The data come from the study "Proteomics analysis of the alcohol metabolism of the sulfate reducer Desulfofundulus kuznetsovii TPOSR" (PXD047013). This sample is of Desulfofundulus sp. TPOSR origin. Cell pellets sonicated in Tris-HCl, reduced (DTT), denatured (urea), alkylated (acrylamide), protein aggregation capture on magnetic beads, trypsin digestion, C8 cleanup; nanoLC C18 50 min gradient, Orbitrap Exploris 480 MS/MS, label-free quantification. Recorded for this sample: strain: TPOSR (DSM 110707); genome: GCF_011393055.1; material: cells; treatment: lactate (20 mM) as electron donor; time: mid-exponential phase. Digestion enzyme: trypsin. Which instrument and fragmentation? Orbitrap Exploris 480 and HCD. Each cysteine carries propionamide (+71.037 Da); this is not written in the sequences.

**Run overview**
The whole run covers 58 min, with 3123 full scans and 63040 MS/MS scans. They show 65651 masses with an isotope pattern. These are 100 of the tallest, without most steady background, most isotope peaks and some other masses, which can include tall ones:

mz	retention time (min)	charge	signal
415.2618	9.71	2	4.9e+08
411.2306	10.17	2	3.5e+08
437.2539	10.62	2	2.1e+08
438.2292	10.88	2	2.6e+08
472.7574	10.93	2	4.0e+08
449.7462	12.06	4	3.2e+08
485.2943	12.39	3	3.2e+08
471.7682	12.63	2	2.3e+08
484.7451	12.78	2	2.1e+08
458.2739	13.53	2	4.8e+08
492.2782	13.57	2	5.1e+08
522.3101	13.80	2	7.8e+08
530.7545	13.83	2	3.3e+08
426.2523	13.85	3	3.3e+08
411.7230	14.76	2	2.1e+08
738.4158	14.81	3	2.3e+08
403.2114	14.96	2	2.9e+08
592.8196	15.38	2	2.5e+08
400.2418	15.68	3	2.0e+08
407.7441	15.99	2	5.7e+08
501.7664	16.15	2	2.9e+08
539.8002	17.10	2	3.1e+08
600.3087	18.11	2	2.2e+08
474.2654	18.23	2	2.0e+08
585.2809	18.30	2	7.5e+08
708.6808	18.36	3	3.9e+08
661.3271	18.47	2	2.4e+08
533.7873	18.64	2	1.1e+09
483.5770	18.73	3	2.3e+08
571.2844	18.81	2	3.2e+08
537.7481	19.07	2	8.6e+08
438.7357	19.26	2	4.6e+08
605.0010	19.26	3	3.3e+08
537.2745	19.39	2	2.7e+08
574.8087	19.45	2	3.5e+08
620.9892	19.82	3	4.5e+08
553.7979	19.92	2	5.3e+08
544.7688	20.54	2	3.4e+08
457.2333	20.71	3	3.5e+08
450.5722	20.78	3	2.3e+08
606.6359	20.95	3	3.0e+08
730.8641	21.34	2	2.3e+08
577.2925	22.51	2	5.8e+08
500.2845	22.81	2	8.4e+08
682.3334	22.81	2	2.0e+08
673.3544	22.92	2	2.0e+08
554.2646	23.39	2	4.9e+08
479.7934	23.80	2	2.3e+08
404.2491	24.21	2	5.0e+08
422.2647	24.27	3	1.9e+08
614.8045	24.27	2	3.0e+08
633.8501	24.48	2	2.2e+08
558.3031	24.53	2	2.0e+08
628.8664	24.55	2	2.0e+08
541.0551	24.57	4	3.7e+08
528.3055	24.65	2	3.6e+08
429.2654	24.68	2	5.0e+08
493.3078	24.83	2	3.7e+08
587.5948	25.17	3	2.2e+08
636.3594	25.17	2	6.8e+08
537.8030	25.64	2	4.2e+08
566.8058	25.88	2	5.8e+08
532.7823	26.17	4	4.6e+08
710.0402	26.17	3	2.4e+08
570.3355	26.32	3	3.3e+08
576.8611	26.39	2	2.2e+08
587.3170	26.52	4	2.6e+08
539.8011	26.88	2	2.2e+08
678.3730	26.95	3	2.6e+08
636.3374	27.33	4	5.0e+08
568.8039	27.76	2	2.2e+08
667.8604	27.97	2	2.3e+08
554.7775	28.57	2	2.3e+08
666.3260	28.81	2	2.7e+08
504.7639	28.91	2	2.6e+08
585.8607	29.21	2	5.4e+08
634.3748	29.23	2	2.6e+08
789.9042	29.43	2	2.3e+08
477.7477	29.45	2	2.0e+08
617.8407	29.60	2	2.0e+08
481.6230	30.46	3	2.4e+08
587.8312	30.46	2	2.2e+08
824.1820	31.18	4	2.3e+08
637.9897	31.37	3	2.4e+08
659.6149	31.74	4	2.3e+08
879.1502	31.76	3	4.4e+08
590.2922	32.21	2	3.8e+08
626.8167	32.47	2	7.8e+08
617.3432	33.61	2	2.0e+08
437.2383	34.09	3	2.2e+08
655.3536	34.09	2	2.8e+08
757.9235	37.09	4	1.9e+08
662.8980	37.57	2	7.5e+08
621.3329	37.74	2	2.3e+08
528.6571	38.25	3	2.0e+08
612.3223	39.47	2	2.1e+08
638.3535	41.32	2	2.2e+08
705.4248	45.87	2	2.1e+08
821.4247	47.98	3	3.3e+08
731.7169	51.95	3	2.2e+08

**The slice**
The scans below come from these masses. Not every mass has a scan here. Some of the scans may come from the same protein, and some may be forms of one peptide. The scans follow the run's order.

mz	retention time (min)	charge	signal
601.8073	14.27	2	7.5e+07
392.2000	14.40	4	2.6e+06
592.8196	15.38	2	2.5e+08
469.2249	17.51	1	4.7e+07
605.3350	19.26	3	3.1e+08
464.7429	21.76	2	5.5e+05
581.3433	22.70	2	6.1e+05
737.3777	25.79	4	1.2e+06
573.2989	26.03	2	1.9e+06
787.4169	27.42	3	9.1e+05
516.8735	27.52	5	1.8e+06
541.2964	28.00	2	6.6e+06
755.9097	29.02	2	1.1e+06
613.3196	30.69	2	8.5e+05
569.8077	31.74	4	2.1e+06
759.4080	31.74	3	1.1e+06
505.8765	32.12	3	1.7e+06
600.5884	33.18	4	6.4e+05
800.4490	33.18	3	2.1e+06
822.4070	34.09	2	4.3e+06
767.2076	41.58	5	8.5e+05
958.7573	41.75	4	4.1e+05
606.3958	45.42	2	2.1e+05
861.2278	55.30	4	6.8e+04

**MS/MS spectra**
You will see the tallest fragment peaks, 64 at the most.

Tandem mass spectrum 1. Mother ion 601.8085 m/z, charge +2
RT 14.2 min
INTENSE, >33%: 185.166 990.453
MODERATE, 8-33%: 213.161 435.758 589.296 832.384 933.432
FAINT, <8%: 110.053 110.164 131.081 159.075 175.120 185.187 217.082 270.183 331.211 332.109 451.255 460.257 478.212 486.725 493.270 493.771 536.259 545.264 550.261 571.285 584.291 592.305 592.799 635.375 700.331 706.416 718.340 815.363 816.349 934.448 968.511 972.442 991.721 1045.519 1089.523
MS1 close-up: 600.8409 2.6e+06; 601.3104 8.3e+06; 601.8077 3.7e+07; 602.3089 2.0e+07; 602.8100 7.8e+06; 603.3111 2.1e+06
Peptide call: LVGTNEEEGVR (almost certain, 99%)
From: Succinate--CoA ligase [ADP-forming] subunit beta (sucC, A0A1M6BK30, Desulfofundulus thermosubterraneus)
Fragment annotation: 175.120 = y1; 331.211 = y3; 460.257 = y4; 589.296 = y5; 718.340 = y6; 832.384 = y7; 933.432 = y8; 990.453 = y9; 1089.523 = y10; 545.264 = y10 2+; 213.161 = b2; 270.183 = b3; 571.285 = y5-H2O; 700.331 = y6-H2O; 815.363 = y7-NH3; 972.442 = y9-H2O; 486.725 = y9-H2O 2+; 536.259 = y10-H2O 2+; 185.166 = a2; 592.799 = parent-H2O 2+; 131.081 = internal GT-CO; 159.075 = internal GT

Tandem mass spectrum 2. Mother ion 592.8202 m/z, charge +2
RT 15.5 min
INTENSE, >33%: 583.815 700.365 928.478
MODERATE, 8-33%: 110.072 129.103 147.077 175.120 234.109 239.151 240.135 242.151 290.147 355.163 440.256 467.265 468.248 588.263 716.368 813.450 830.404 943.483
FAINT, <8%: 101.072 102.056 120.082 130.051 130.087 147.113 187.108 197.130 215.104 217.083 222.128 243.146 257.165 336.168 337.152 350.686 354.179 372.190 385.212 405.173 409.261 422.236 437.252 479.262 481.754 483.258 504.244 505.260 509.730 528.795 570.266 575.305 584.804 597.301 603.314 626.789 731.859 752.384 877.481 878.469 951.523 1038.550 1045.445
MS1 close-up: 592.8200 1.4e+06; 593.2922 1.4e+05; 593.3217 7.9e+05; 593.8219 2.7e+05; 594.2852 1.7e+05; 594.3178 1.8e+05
Peptide call: QKDLPVVDDR (almost certain, 99%)
From: Succinate--CoA ligase [ADP-forming] subunit beta (sucC, A0A1M6BK30, Desulfofundulus thermosubterraneus)
Fragment annotation: 175.120 = y1; 290.147 = y2; 405.173 = y3; 504.244 = y4; 603.314 = y5; 700.365 = y6; 350.686 = y6 2+; 813.450 = y7; 928.478 = y8; 528.795 = y9 2+; 257.165 = b2; 372.190 = b3; 239.151 = b2-H2O; 240.135 = b2-NH3; 354.179 = b3-H2O; 355.163 = b3-NH3; 467.265 = b4-H2O; 468.248 = b4-NH3; 877.481 = b8-H2O; 878.469 = b8-NH3; 101.072 = a1; 583.815 = parent-H2O 2+; 187.108 = internal VD-CO; 197.130 = internal PV; 215.104 = internal VD
Looks chimeric with: AGLLNKPAGESQ (2+), giving 147.077 = y1; 234.109 = y2; 242.151 = b3; 588.263 = y6; 830.404 = y8; 943.483 = y9

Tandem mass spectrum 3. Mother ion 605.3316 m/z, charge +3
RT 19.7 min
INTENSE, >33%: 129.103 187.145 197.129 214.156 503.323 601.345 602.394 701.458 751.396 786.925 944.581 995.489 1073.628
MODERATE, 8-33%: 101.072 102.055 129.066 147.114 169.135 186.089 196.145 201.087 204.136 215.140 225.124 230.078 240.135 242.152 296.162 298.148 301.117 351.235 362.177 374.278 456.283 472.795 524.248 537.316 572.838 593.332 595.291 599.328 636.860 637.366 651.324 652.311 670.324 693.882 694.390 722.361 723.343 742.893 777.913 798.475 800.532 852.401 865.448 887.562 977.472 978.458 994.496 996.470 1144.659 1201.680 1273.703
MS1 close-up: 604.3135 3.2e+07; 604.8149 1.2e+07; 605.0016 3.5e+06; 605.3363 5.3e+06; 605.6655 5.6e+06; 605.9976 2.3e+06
Peptide call: unassigned
Some peaks fit a peptide that may have been co-isolated: QIANNAGAEGSVVVEKVK (3+), giving 147.114 = y1; 242.152 = b2; 374.278 = y3; 503.323 = y4; 701.458 = y6; 887.562 = y8; 944.581 = y9; 1144.659 = y11; 1201.680 = y12

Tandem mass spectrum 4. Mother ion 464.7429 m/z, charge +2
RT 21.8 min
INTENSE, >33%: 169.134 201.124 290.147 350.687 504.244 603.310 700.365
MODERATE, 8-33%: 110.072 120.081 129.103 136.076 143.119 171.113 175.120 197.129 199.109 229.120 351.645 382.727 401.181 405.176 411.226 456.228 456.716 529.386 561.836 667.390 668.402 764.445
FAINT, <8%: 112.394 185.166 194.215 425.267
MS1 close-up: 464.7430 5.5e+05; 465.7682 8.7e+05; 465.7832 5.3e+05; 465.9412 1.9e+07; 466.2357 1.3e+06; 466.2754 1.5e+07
Against scan 2, this peptide measures about 256.15 Da lighter. Shared peaks include that scan's y1, y2, y3, y4, y5, y6 and y6 2+.
Peptide call: DLPVVDDR (almost certain, 99%)
From: Succinate--CoA ligase [ADP-forming] subunit beta (sucC, A0A1M6BK30, Desulfofundulus thermosubterraneus)
Fragment annotation: 175.120 = y1; 290.147 = y2; 405.176 = y3; 504.244 = y4; 603.310 = y5; 700.365 = y6; 350.687 = y6 2+; 229.120 = b2; 201.124 = a2; 456.228 = parent-NH3 2+; 169.134 = internal PV-CO; 197.129 = internal PV; 411.226 = internal PVVD

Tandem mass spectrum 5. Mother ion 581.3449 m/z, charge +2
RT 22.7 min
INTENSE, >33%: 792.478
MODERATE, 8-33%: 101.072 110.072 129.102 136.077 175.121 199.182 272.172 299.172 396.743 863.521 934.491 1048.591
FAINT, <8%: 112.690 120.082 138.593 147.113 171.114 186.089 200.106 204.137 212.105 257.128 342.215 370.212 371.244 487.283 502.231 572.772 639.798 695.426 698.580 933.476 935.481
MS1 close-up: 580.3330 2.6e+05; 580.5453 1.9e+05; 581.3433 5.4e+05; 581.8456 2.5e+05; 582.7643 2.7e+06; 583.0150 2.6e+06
Peptide call: IGQAPNPLVPR (almost certain, 99%)
From: Glutamate synthase (NADPH/NADH) small chain (SAMN02745219_02206, A0A1M6I5E3, Desulfofundulus thermosubterraneus)
Fragment annotation: 175.121 = y1; 272.172 = y2; 371.244 = y3; 695.426 = y6; 792.478 = y7; 396.743 = y7 2+; 863.521 = y8; 1048.591 = y10; 171.114 = b2; 299.172 = b3; 370.212 = b4; 342.215 = a4; 186.089 = internal GQ; 200.106 = internal QA; 212.105 = internal PN; 257.128 = internal GQA; 101.072 = imm. Q

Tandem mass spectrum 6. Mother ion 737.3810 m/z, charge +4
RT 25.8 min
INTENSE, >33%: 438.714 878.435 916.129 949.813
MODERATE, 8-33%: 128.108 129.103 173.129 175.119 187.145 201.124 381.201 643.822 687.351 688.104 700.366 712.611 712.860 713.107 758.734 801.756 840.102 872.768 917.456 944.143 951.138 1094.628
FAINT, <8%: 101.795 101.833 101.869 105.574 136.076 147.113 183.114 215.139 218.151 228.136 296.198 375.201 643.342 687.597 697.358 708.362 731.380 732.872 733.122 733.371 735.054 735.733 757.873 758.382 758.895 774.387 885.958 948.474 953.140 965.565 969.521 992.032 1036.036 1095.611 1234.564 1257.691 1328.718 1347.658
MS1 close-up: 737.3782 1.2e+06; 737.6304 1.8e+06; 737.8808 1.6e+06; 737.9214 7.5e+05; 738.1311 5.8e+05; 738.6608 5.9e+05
Peptide call: VTIDDEALYRQKDLPVVDDRTEAER (almost certain, 99%)
From: Succinate--CoA ligase [ADP-forming] subunit beta (sucC, A0A1M6BK30, Desulfofundulus thermosubterraneus)
Fragment annotation: 175.119 = y1; 375.201 = y3; 381.201 = y6 2+; 438.714 = y7 2+; 643.822 = y11 2+; 700.366 = y12 2+; 757.873 = y13 2+; 885.958 = y15 2+; 697.358 = y17 3+; 735.054 = y18 3+; 758.734 = y19 3+; 801.756 = y20 3+; 840.102 = y21 3+; 878.435 = y22 3+; 916.129 = y23 3+; 687.351 = y23 4+; 949.813 = y24 3+; 712.611 = y24 4+; 201.124 = b2; 774.387 = b13 2+; 1036.036 = b18 2+; 183.114 = b2-H2O; 296.198 = b3-H2O; 708.362 = b12-NH3 2+; 969.521 = b17-H2O 2+; 173.129 = a2; 732.872 = parent-H2O 4+; 733.122 = parent-NH3 4+; 187.145 = internal TI-CO; 215.139 = internal TI; 136.076 = imm. Y; 687.597 = y23 4+ isotope; 712.860 = y24 4+ isotope; 713.107 = y24 4+ 2nd isotope; 733.371 = parent-NH3 4+ isotope

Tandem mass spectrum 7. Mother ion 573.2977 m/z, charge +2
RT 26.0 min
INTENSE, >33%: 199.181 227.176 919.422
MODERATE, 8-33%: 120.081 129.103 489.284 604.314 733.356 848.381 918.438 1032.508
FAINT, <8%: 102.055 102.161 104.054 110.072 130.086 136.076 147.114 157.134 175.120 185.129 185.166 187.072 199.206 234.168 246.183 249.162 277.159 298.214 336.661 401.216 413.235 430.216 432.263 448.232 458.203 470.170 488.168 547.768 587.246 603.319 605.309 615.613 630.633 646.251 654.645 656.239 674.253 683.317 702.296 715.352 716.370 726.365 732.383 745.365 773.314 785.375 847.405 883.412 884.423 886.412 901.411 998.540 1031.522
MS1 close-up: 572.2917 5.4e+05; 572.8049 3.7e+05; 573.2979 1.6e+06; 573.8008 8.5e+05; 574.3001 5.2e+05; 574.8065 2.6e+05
Peptide call: ILADEN[+0.9840]GWVK (almost certain, 99%)
From: Glutamate synthase (NADPH/NADH) small chain (SAMN02745219_02206, A0A1M6I5E3, Desulfofundulus thermosubterraneus)
Fragment annotation: 147.114 = y1; 246.183 = y2; 432.263 = y3; 489.284 = y4; 604.314 = y5; 733.356 = y6; 848.381 = y7; 919.422 = y8; 1032.508 = y9; 227.176 = b2; 298.214 = b3; 129.103 = y1-H2O; 130.086 = y1-NH3; 715.352 = y6-H2O; 901.411 = y8-H2O; 199.181 = a2; 157.134 = internal LA-CO; 185.129 = internal LA; 187.072 = internal AD; 102.055 = imm. E

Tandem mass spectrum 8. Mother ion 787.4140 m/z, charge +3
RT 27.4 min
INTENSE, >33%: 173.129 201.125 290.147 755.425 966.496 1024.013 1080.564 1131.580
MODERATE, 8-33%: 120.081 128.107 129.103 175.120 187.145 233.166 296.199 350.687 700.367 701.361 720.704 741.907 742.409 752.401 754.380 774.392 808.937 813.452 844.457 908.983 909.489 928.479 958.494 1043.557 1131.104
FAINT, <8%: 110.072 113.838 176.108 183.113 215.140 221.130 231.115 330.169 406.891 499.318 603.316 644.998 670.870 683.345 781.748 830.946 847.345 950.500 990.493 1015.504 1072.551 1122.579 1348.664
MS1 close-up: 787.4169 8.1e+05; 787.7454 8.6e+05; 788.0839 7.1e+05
Compared with scan 6, the neutral mass is about 586.27 Da lighter. Shared peaks include scan 6's b2, b13 2+ and y1. Shifted by that mass, divided by the ion's charge: scan 6's y11 2+ to 350.687 (y6 2+ here), y23 3+ to 720.704 (y18 3+ here).
Peptide call: VTIDDEALYRQKDLPVVDDR (almost certain, 99%)
From: Succinate--CoA ligase [ADP-forming] subunit beta (sucC, A0A1M6BK30, Desulfofundulus thermosubterraneus)
Fragment annotation: 175.120 = y1; 290.147 = y2; 603.316 = y5; 700.367 = y6; 350.687 = y6 2+; 813.452 = y7; 928.479 = y8; 670.870 = y11 2+; 752.401 = y12 2+; 808.937 = y13 2+; 844.457 = y14 2+; 908.983 = y15 2+; 966.496 = y16 2+; 1024.013 = y17 2+; 1080.564 = y18 2+; 720.704 = y18 3+; 201.125 = b2; 774.392 = b13 2+; 830.946 = b14 2+; 683.345 = y6-NH3; 1015.504 = y17-NH3 2+; 1122.579 = y19-NH3 2+; 183.113 = b2-H2O; 296.199 = b3-H2O; 173.129 = a2; 187.145 = internal TI-CO; 215.140 = internal TI; 330.169 = internal TID; 909.489 = y15 2+ isotope

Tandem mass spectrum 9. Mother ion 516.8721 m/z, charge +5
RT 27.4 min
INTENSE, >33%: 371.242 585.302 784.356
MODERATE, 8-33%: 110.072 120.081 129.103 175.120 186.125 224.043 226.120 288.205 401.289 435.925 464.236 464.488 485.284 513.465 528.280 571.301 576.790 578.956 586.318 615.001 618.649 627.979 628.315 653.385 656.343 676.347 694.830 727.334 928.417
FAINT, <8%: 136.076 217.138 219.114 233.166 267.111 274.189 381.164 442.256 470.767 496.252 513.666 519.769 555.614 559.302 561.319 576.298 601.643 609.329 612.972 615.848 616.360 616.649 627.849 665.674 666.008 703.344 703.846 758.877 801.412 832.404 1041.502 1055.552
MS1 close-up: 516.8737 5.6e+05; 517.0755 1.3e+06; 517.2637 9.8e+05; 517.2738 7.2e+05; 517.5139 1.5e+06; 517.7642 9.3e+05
Peptide call: HEEVEHAKEEGIKFAFLTNPVR (almost certain, 99%)
From: Glutamate synthase (NADPH/NADH) small chain (SAMN02745219_02206, A0A1M6I5E3, Desulfofundulus thermosubterraneus)
Fragment annotation: 175.120 = y1; 274.189 = y2; 371.242 = y3; 186.125 = y3 2+; 485.284 = y4; 653.385 = y11 2+; 435.925 = y11 3+; 267.111 = b2; 381.164 = b6 2+; 694.830 = b12 2+; 758.877 = b13 2+; 832.404 = b14 2+; 578.956 = b15 3+; 627.979 = b16 3+; 665.674 = b17 3+; 513.465 = parent-NH3 5+; 110.072 = imm. H; 120.081 = imm. F; 513.666 = parent-NH3 5+ isotope; 628.315 = b16 3+ isotope; 666.008 = b17 3+ isotope

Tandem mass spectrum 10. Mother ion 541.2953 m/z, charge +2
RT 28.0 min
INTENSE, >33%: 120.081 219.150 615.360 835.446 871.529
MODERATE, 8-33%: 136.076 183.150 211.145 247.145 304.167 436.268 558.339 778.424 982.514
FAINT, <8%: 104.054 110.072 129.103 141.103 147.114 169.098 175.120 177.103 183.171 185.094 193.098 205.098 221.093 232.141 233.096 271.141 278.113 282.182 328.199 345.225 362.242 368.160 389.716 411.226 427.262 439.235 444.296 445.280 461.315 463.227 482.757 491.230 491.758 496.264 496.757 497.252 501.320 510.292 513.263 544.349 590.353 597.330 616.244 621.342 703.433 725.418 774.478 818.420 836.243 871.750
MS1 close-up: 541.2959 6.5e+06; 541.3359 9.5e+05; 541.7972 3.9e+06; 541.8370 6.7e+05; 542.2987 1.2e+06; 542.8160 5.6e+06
Peptide call: no peptide assigned

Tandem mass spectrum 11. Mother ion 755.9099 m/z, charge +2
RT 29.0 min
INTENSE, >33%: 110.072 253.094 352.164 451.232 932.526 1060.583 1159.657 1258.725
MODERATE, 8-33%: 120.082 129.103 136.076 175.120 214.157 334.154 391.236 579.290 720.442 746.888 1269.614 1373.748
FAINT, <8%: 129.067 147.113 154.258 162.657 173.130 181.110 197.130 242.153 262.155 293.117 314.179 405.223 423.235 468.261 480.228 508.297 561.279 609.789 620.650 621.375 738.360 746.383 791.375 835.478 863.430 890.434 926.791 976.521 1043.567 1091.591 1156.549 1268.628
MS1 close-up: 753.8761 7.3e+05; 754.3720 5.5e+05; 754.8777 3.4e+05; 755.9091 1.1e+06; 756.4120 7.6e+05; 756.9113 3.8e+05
Peptide call: HDVVQPDVLFVSR (almost certain, 99%)
From: Uma2 family endonuclease (GFC01_06445, A0A6N7IQT8, Desulfofundulus thermobenzoicus)
Fragment annotation: 175.120 = y1; 262.155 = y2; 508.297 = y4; 621.375 = y5; 720.442 = y6; 835.478 = y7; 932.526 = y8; 1060.583 = y9; 1159.657 = y10; 1258.725 = y11; 1373.748 = y12; 253.094 = b2; 352.164 = b3; 451.232 = b4; 579.290 = b5; 791.375 = b7; 890.434 = b8; 1043.567 = y9-NH3; 334.154 = b3-H2O; 561.279 = b5-H2O; 423.235 = a4; 110.072 = imm. H; 120.082 = imm. F
Looks chimeric with: QIYELTNQEPFK (2+), giving 147.113 = y1; 242.153 = b2; 391.236 = y3; 863.430 = y7; 976.521 = y8; 1268.628 = y10

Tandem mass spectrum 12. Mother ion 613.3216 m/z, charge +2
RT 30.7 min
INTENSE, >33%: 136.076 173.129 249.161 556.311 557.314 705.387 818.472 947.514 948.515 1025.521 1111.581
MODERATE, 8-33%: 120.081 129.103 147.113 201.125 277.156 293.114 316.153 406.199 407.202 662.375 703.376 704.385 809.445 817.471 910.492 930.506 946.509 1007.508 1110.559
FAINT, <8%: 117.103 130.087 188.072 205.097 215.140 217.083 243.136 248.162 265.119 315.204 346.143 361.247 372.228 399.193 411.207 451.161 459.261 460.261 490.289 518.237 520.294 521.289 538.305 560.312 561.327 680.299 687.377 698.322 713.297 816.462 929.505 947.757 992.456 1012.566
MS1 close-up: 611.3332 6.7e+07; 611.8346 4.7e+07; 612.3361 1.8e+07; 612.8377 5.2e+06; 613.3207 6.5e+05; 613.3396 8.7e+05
Peptide call: SIDTFTAELTK (almost certain, 99%)
From: Glycosyltransferase involved in cell wall bisynthesis (SAMN02745219_00889, A0A1M6DFF7, Desulfofundulus thermosubterraneus)
Fragment annotation: 147.113 = y1; 248.162 = y2; 361.247 = y3; 490.289 = y4; 561.327 = y5; 662.375 = y6; 809.445 = y7; 910.492 = y8; 1025.521 = y9; 201.125 = b2; 316.153 = b3; 129.103 = y1-H2O; 130.087 = y1-NH3; 1007.508 = y9-H2O; 399.193 = b4-H2O; 173.129 = a2; 120.081 = imm. F

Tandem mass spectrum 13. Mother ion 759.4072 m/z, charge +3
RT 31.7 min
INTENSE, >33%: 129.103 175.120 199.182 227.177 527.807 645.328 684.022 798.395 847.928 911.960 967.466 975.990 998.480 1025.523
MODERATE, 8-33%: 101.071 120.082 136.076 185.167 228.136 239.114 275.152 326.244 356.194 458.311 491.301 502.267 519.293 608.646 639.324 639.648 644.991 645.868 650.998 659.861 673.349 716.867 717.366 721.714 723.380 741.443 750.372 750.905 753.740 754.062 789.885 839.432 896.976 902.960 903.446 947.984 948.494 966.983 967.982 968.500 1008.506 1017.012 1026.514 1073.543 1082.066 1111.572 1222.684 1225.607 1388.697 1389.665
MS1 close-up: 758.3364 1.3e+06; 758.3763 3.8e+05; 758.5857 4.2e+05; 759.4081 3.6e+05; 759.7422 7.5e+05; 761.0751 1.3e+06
Peptide call: LLVQQVYSPVRWEESMRR (almost certain, 99%)
From: Malonyl CoA-acyl carrier protein transacylase (SAMN02745219_01235, A0A1M6EL53, Desulfofundulus thermosubterraneus)
Fragment annotation: 175.120 = y1; 275.152 = y4 2+; 673.349 = y10 2+; 716.867 = y11 2+; 798.395 = y12 2+; 847.928 = y13 2+; 911.960 = y14 2+; 975.990 = y15 2+; 650.998 = y15 3+; 1025.523 = y16 2+; 684.022 = y16 3+; 1082.066 = y17 2+; 721.714 = y17 3+; 227.177 = b2; 326.244 = b3; 789.885 = y12-NH3 2+; 902.960 = y14-H2O 2+; 903.446 = y14-NH3 2+; 966.983 = y15-H2O 2+; 1017.012 = y16-NH3 2+; 1073.543 = y17-NH3 2+; 199.182 = a2; 228.136 = internal VQ; 356.194 = internal VQQ; 101.071 = imm. Q; 136.076 = imm. Y; 717.366 = y11 2+ isotope

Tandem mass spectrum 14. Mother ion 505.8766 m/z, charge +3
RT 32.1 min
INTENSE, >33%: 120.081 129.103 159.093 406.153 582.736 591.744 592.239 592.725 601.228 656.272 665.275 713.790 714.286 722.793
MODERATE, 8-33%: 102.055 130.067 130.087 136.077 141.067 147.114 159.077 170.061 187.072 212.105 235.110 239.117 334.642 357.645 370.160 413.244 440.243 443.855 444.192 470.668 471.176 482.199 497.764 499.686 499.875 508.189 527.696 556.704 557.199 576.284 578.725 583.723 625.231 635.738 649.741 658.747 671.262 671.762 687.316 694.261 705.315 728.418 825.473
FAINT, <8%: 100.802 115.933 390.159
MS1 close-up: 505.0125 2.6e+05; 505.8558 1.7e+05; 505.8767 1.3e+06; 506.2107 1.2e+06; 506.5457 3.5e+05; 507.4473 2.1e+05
Peptide call: unassigned

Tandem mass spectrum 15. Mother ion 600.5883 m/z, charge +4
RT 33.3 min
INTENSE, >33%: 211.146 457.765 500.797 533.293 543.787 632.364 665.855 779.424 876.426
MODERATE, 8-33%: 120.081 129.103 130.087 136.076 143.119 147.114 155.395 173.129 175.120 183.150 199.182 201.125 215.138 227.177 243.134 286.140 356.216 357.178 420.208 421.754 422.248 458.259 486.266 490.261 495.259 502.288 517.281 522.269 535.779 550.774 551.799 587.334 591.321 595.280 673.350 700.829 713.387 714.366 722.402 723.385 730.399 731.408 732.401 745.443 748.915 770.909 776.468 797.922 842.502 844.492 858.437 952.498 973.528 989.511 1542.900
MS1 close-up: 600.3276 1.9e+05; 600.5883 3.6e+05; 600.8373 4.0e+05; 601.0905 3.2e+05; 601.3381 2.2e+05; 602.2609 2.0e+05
Peptide call: IFREKDAELVEINPLVLSGEK (almost certain, 99%)
From: Succinate--CoA ligase [ADP-forming] subunit beta (sucC, A0A1M6BK30, Desulfofundulus thermosubterraneus)
Fragment annotation: 147.114 = y1; 420.208 = y4; 533.293 = y5; 632.364 = y6; 745.443 = y7; 842.502 = y8; 421.754 = y8 2+; 989.511 = b8; 495.259 = b8 2+; 551.799 = b9 2+; 665.855 = b11 2+; 722.402 = b12 2+; 779.424 = b13 2+; 129.103 = y1-H2O; 130.087 = y1-NH3; 591.321 = y11-NH3 2+; 713.387 = b12-H2O 2+; 770.909 = b13-NH3 2+; 357.178 = internal EIN; 120.081 = imm. F
Looks chimeric with: LLELGAIEVSR (2+), giving 175.120 = y1; 227.177 = b2; 356.216 = b3; 490.261 = y4; 731.408 = y7; 844.492 = y8

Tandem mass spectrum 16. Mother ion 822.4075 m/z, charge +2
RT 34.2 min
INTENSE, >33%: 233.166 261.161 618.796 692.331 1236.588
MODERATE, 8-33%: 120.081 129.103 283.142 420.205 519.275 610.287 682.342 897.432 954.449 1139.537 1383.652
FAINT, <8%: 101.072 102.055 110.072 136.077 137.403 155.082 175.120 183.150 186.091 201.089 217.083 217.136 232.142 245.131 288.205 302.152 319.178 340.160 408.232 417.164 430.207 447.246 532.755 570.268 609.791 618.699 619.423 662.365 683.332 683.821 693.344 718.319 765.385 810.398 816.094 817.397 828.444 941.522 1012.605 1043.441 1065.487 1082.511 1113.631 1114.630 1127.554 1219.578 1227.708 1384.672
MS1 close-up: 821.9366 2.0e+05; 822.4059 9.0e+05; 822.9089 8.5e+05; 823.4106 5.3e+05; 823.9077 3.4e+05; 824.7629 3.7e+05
Peptide call: FIFPGQGSQYVGMGR (almost certain, 99%)
From: Malonyl CoA-acyl carrier protein transacylase (SAMN02745219_01235, A0A1M6EL53, Desulfofundulus thermosubterraneus)
Fragment annotation: 175.120 = y1; 232.142 = y2; 420.205 = y4; 519.275 = y5; 682.342 = y6; 810.398 = y7; 897.432 = y8; 954.449 = y9; 1082.511 = y10; 1139.537 = y11; 570.268 = y11 2+; 1236.588 = y12; 618.796 = y12 2+; 1383.652 = y13; 692.331 = y13 2+; 261.161 = b2; 408.232 = b3; 1065.487 = y10-NH3; 532.755 = y10-H2O 2+; 609.791 = y12-H2O 2+; 610.287 = y12-NH3 2+; 683.332 = y13-H2O 2+; 683.821 = y13-NH3 2+; 817.397 = b8-NH3; 233.166 = a2; 155.082 = internal PG; 217.136 = internal FP-CO; 245.131 = internal FP; 283.142 = internal PGQ; 302.152 = internal FPG; 101.072 = imm. Q; 120.081 = imm. F; 136.077 = imm. Y

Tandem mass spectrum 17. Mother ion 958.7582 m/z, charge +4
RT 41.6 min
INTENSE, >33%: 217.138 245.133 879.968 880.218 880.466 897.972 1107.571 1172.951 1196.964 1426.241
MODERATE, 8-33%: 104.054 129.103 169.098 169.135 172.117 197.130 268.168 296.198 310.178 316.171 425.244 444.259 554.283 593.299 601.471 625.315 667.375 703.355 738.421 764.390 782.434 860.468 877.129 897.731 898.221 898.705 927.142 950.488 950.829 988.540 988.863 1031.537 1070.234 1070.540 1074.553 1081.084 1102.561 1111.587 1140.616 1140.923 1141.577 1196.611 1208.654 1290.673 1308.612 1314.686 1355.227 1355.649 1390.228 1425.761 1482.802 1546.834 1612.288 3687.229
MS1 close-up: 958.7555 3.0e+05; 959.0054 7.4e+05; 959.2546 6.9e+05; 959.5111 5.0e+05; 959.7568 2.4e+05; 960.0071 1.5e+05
Peptide call: MIAPVVEEIAAEYAGKVQVAKLNVDENQKTPADYK (almost certain, 99%)
From: Thioredoxin (SAMN02745219_02295, A0A1M6IDZ2, Desulfofundulus thermosubterraneus)
Fragment annotation: 310.178 = y2; 593.299 = y5; 950.488 = y8; 1308.612 = y11; 782.434 = y21 3+; 1208.654 = y22 2+; 860.468 = y23 3+; 1390.228 = y25 2+; 927.142 = y25 3+; 1425.761 = y26 2+; 950.829 = y26 3+; 988.540 = y27 3+; 1546.834 = y28 2+; 1031.537 = y28 3+; 1074.553 = y29 3+; 1107.571 = y30 3+; 1140.616 = y31 3+; 1172.951 = y32 3+; 879.968 = y32 4+; 1196.611 = y33 3+; 897.731 = y33 4+; 245.133 = b2; 316.171 = b3; 880.466 = b25 3+; 129.103 = y1-H2O; 217.138 = a2; 169.098 = internal AP; 169.135 = internal PV-CO; 197.130 = internal PV; 268.168 = internal APV; 296.198 = internal PVV; 425.244 = internal PVVE; 554.283 = internal PVVEE; 667.375 = internal PVVEEI; 104.054 = imm. M; 880.218 = y32 4+ isotope

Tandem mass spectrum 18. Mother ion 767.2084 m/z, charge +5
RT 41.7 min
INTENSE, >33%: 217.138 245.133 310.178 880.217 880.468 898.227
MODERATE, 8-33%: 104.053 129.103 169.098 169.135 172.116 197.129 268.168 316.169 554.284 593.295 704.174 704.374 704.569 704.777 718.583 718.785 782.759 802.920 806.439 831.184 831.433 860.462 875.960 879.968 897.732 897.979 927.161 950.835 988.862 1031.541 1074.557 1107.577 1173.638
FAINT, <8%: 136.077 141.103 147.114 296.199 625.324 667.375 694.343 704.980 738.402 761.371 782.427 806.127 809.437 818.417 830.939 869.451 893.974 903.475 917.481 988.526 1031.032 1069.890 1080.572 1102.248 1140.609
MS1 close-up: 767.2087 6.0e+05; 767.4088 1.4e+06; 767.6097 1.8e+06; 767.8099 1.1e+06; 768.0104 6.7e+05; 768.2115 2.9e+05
Same neutral mass as scan 17, at another charge and at about the same time. Shared peaks include scan 17's y23 3+, y25 3+, y26 3+, y27 3+, y28 3+, y29 3+, y30 3+ and y31 3+.
Peptide call: MIAPVVEEIAAEYAGKVQVAKLNVDENQKTPADYK (almost certain, 99%)
From: Thioredoxin (SAMN02745219_02295, A0A1M6IDZ2, Desulfofundulus thermosubterraneus)
Fragment annotation: 147.114 = y1; 310.178 = y2; 593.295 = y5; 694.343 = y6; 761.371 = y13 2+; 917.481 = y16 2+; 1031.032 = y18 2+; 1080.572 = y19 2+; 782.427 = y21 3+; 860.462 = y23 3+; 903.475 = y24 3+; 927.161 = y25 3+; 950.835 = y26 3+; 988.526 = y27 3+; 1031.541 = y28 3+; 1074.557 = y29 3+; 1107.577 = y30 3+; 1140.609 = y31 3+; 704.174 = y32 5+; 245.133 = b2; 316.169 = b3; 869.451 = b8; 880.468 = b25 3+; 129.103 = y1-H2O; 217.138 = a2; 141.103 = internal AP-CO; 169.098 = internal AP; 169.135 = internal PV-CO; 197.129 = internal PV; 268.168 = internal APV; 296.199 = internal PVV; 554.284 = internal PVVEE; 667.375 = internal PVVEEI; 104.053 = imm. M; 136.077 = imm. Y; 704.374 = y32 5+ isotope; 704.569 = y32 5+ 2nd isotope; 782.759 = y21 3+ isotope; 988.862 = y27 3+ isotope

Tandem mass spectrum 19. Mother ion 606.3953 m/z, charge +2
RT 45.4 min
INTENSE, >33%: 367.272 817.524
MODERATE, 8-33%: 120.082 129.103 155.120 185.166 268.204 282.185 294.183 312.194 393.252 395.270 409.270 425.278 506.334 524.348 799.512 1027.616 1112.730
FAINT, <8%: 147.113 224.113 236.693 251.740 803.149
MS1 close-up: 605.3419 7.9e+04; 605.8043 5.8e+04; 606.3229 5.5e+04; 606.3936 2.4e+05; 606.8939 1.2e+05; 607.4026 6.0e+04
Peptide call: VIS[-18.0106]IPTLIVFK (highly likely, 85%) / something unlisted (less likely, 15%)
From: Thioredoxin (SAMN02745219_02295, A0A1M6IDZ2, Desulfofundulus thermosubterraneus)
Fragment annotation: 147.113 = y1; 294.183 = y2; 393.252 = y3; 506.334 = y4; 817.524 = y7; 409.270 = y7 2+; 1112.730 = y10; 282.185 = b3; 395.270 = b4; 129.103 = y1-H2O; 799.512 = y7-H2O; 185.166 = a2; 367.272 = a4; 312.194 = internal IPT; 425.278 = internal IPTL; 524.348 = internal PTLIV; 120.082 = imm. F

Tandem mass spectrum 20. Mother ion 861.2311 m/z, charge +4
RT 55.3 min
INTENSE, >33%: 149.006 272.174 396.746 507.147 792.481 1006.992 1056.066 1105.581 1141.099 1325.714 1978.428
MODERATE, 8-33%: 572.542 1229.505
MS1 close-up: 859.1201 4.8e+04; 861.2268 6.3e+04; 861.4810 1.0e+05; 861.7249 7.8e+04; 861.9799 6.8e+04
Compared with scan 5, this peptide measures about 2280.22 Da heavier. Recurring here: that scan's y2, y7 and y7 2+.
Peptide call: RRPVPIPGSEFVM[+15.9949]DVDTVVVAIGQAPNPLVPR (about even, 60%) / something unlisted (about even, 40%)
From: Glutamate synthase (NADPH/NADH) small chain (SAMN02745219_02206, A0A1M6I5E3, Desulfofundulus thermosubterraneus), if the peptide is right
Fragment annotation: 272.174 = y2; 792.481 = y7; 396.746 = y7 2+; 1056.066 = b19 2+; 1105.581 = b20 2+; 1141.099 = b21 2+; 1325.714 = b25 2+

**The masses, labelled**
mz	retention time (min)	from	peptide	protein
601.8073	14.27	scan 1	LVGTNEEEGVR	sucC
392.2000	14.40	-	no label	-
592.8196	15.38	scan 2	QKDLPVVDDR	sucC
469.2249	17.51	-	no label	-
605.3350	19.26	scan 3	no label	-
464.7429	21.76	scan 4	DLPVVDDR	sucC
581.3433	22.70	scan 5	IGQAPNPLVPR	Glutamate synthase (NADPH/NADH) small chain (A0A1M6I5E3)
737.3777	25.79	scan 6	VTIDDEALYRQKDLPVVDDRTEAER	sucC
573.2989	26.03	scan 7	ILADEN[+0.9840]GWVK	Glutamate synthase (NADPH/NADH) small chain (A0A1M6I5E3)
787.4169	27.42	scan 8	VTIDDEALYRQKDLPVVDDR	sucC
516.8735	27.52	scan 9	HEEVEHAKEEGIKFAFLTNPVR	Glutamate synthase (NADPH/NADH) small chain (A0A1M6I5E3)
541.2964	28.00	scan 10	no label	-
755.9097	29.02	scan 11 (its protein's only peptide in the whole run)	HDVVQPDVLFVSR	Uma2 family endonuclease (A0A6N7IQT8) (rests on one peptide)
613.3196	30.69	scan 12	SIDTFTAELTK	Glycosyltransferase involved in cell wall bisynthesis (A0A1M6DFF7)
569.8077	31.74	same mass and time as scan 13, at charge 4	LLVQQVYSPVRWEESMRR	Malonyl CoA-acyl carrier protein transacylase (A0A1M6EL53)
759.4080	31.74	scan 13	LLVQQVYSPVRWEESMRR	Malonyl CoA-acyl carrier protein transacylase (A0A1M6EL53)
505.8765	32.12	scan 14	no label	-
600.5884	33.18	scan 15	IFREKDAELVEINPLVLSGEK	sucC
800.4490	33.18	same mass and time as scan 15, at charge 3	IFREKDAELVEINPLVLSGEK	sucC
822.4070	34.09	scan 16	FIFPGQGSQYVGMGR	Malonyl CoA-acyl carrier protein transacylase (A0A1M6EL53)
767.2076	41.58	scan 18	MIAPVVEEIAAEYAGKVQVAKLNVDENQKTPADYK	Thioredoxin (A0A1M6IDZ2)
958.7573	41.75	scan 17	MIAPVVEEIAAEYAGKVQVAKLNVDENQKTPADYK	Thioredoxin (A0A1M6IDZ2)
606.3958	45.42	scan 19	VIS[-18.0106]IPTLIVFK	Thioredoxin (A0A1M6IDZ2)
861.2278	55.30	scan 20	RRPVPIPGSEFVM[+15.9949]DVDTVVVAIGQAPNPLVPR (uncertain)	Glutamate synthase (NADPH/NADH) small chain (A0A1M6I5E3), if the peptide is right

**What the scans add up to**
- Scans 1, 2, 4, 6, 8 and 15: 6 peptides of Succinate--CoA ligase [ADP-forming] subunit beta (sucC, A0A1M6BK30, Desulfofundulus thermosubterraneus). These scans cover residues 176-196, 204-228 and 333-343 of its 371 residues.
- Scans 5, 7 and 9: 3 peptides of Glutamate synthase (NADPH/NADH) small chain (SAMN02745219_02206, A0A1M6I5E3, Desulfofundulus thermosubterraneus). These scans cover residues 326-357 and 396-406 of its 469 residues. Scan 20 may belong here too.
- Scans 13 and 16: 2 peptides of Malonyl CoA-acyl carrier protein transacylase (SAMN02745219_01235, A0A1M6EL53, Desulfofundulus thermosubterraneus). These scans cover residues 5-19 and 244-261 of its 312 residues.
- Scans 17, 18 and 19: 2 peptides of Thioredoxin (SAMN02745219_02295, A0A1M6IDZ2, Desulfofundulus thermosubterraneus). These scans cover residues 58-103 of its 128 residues.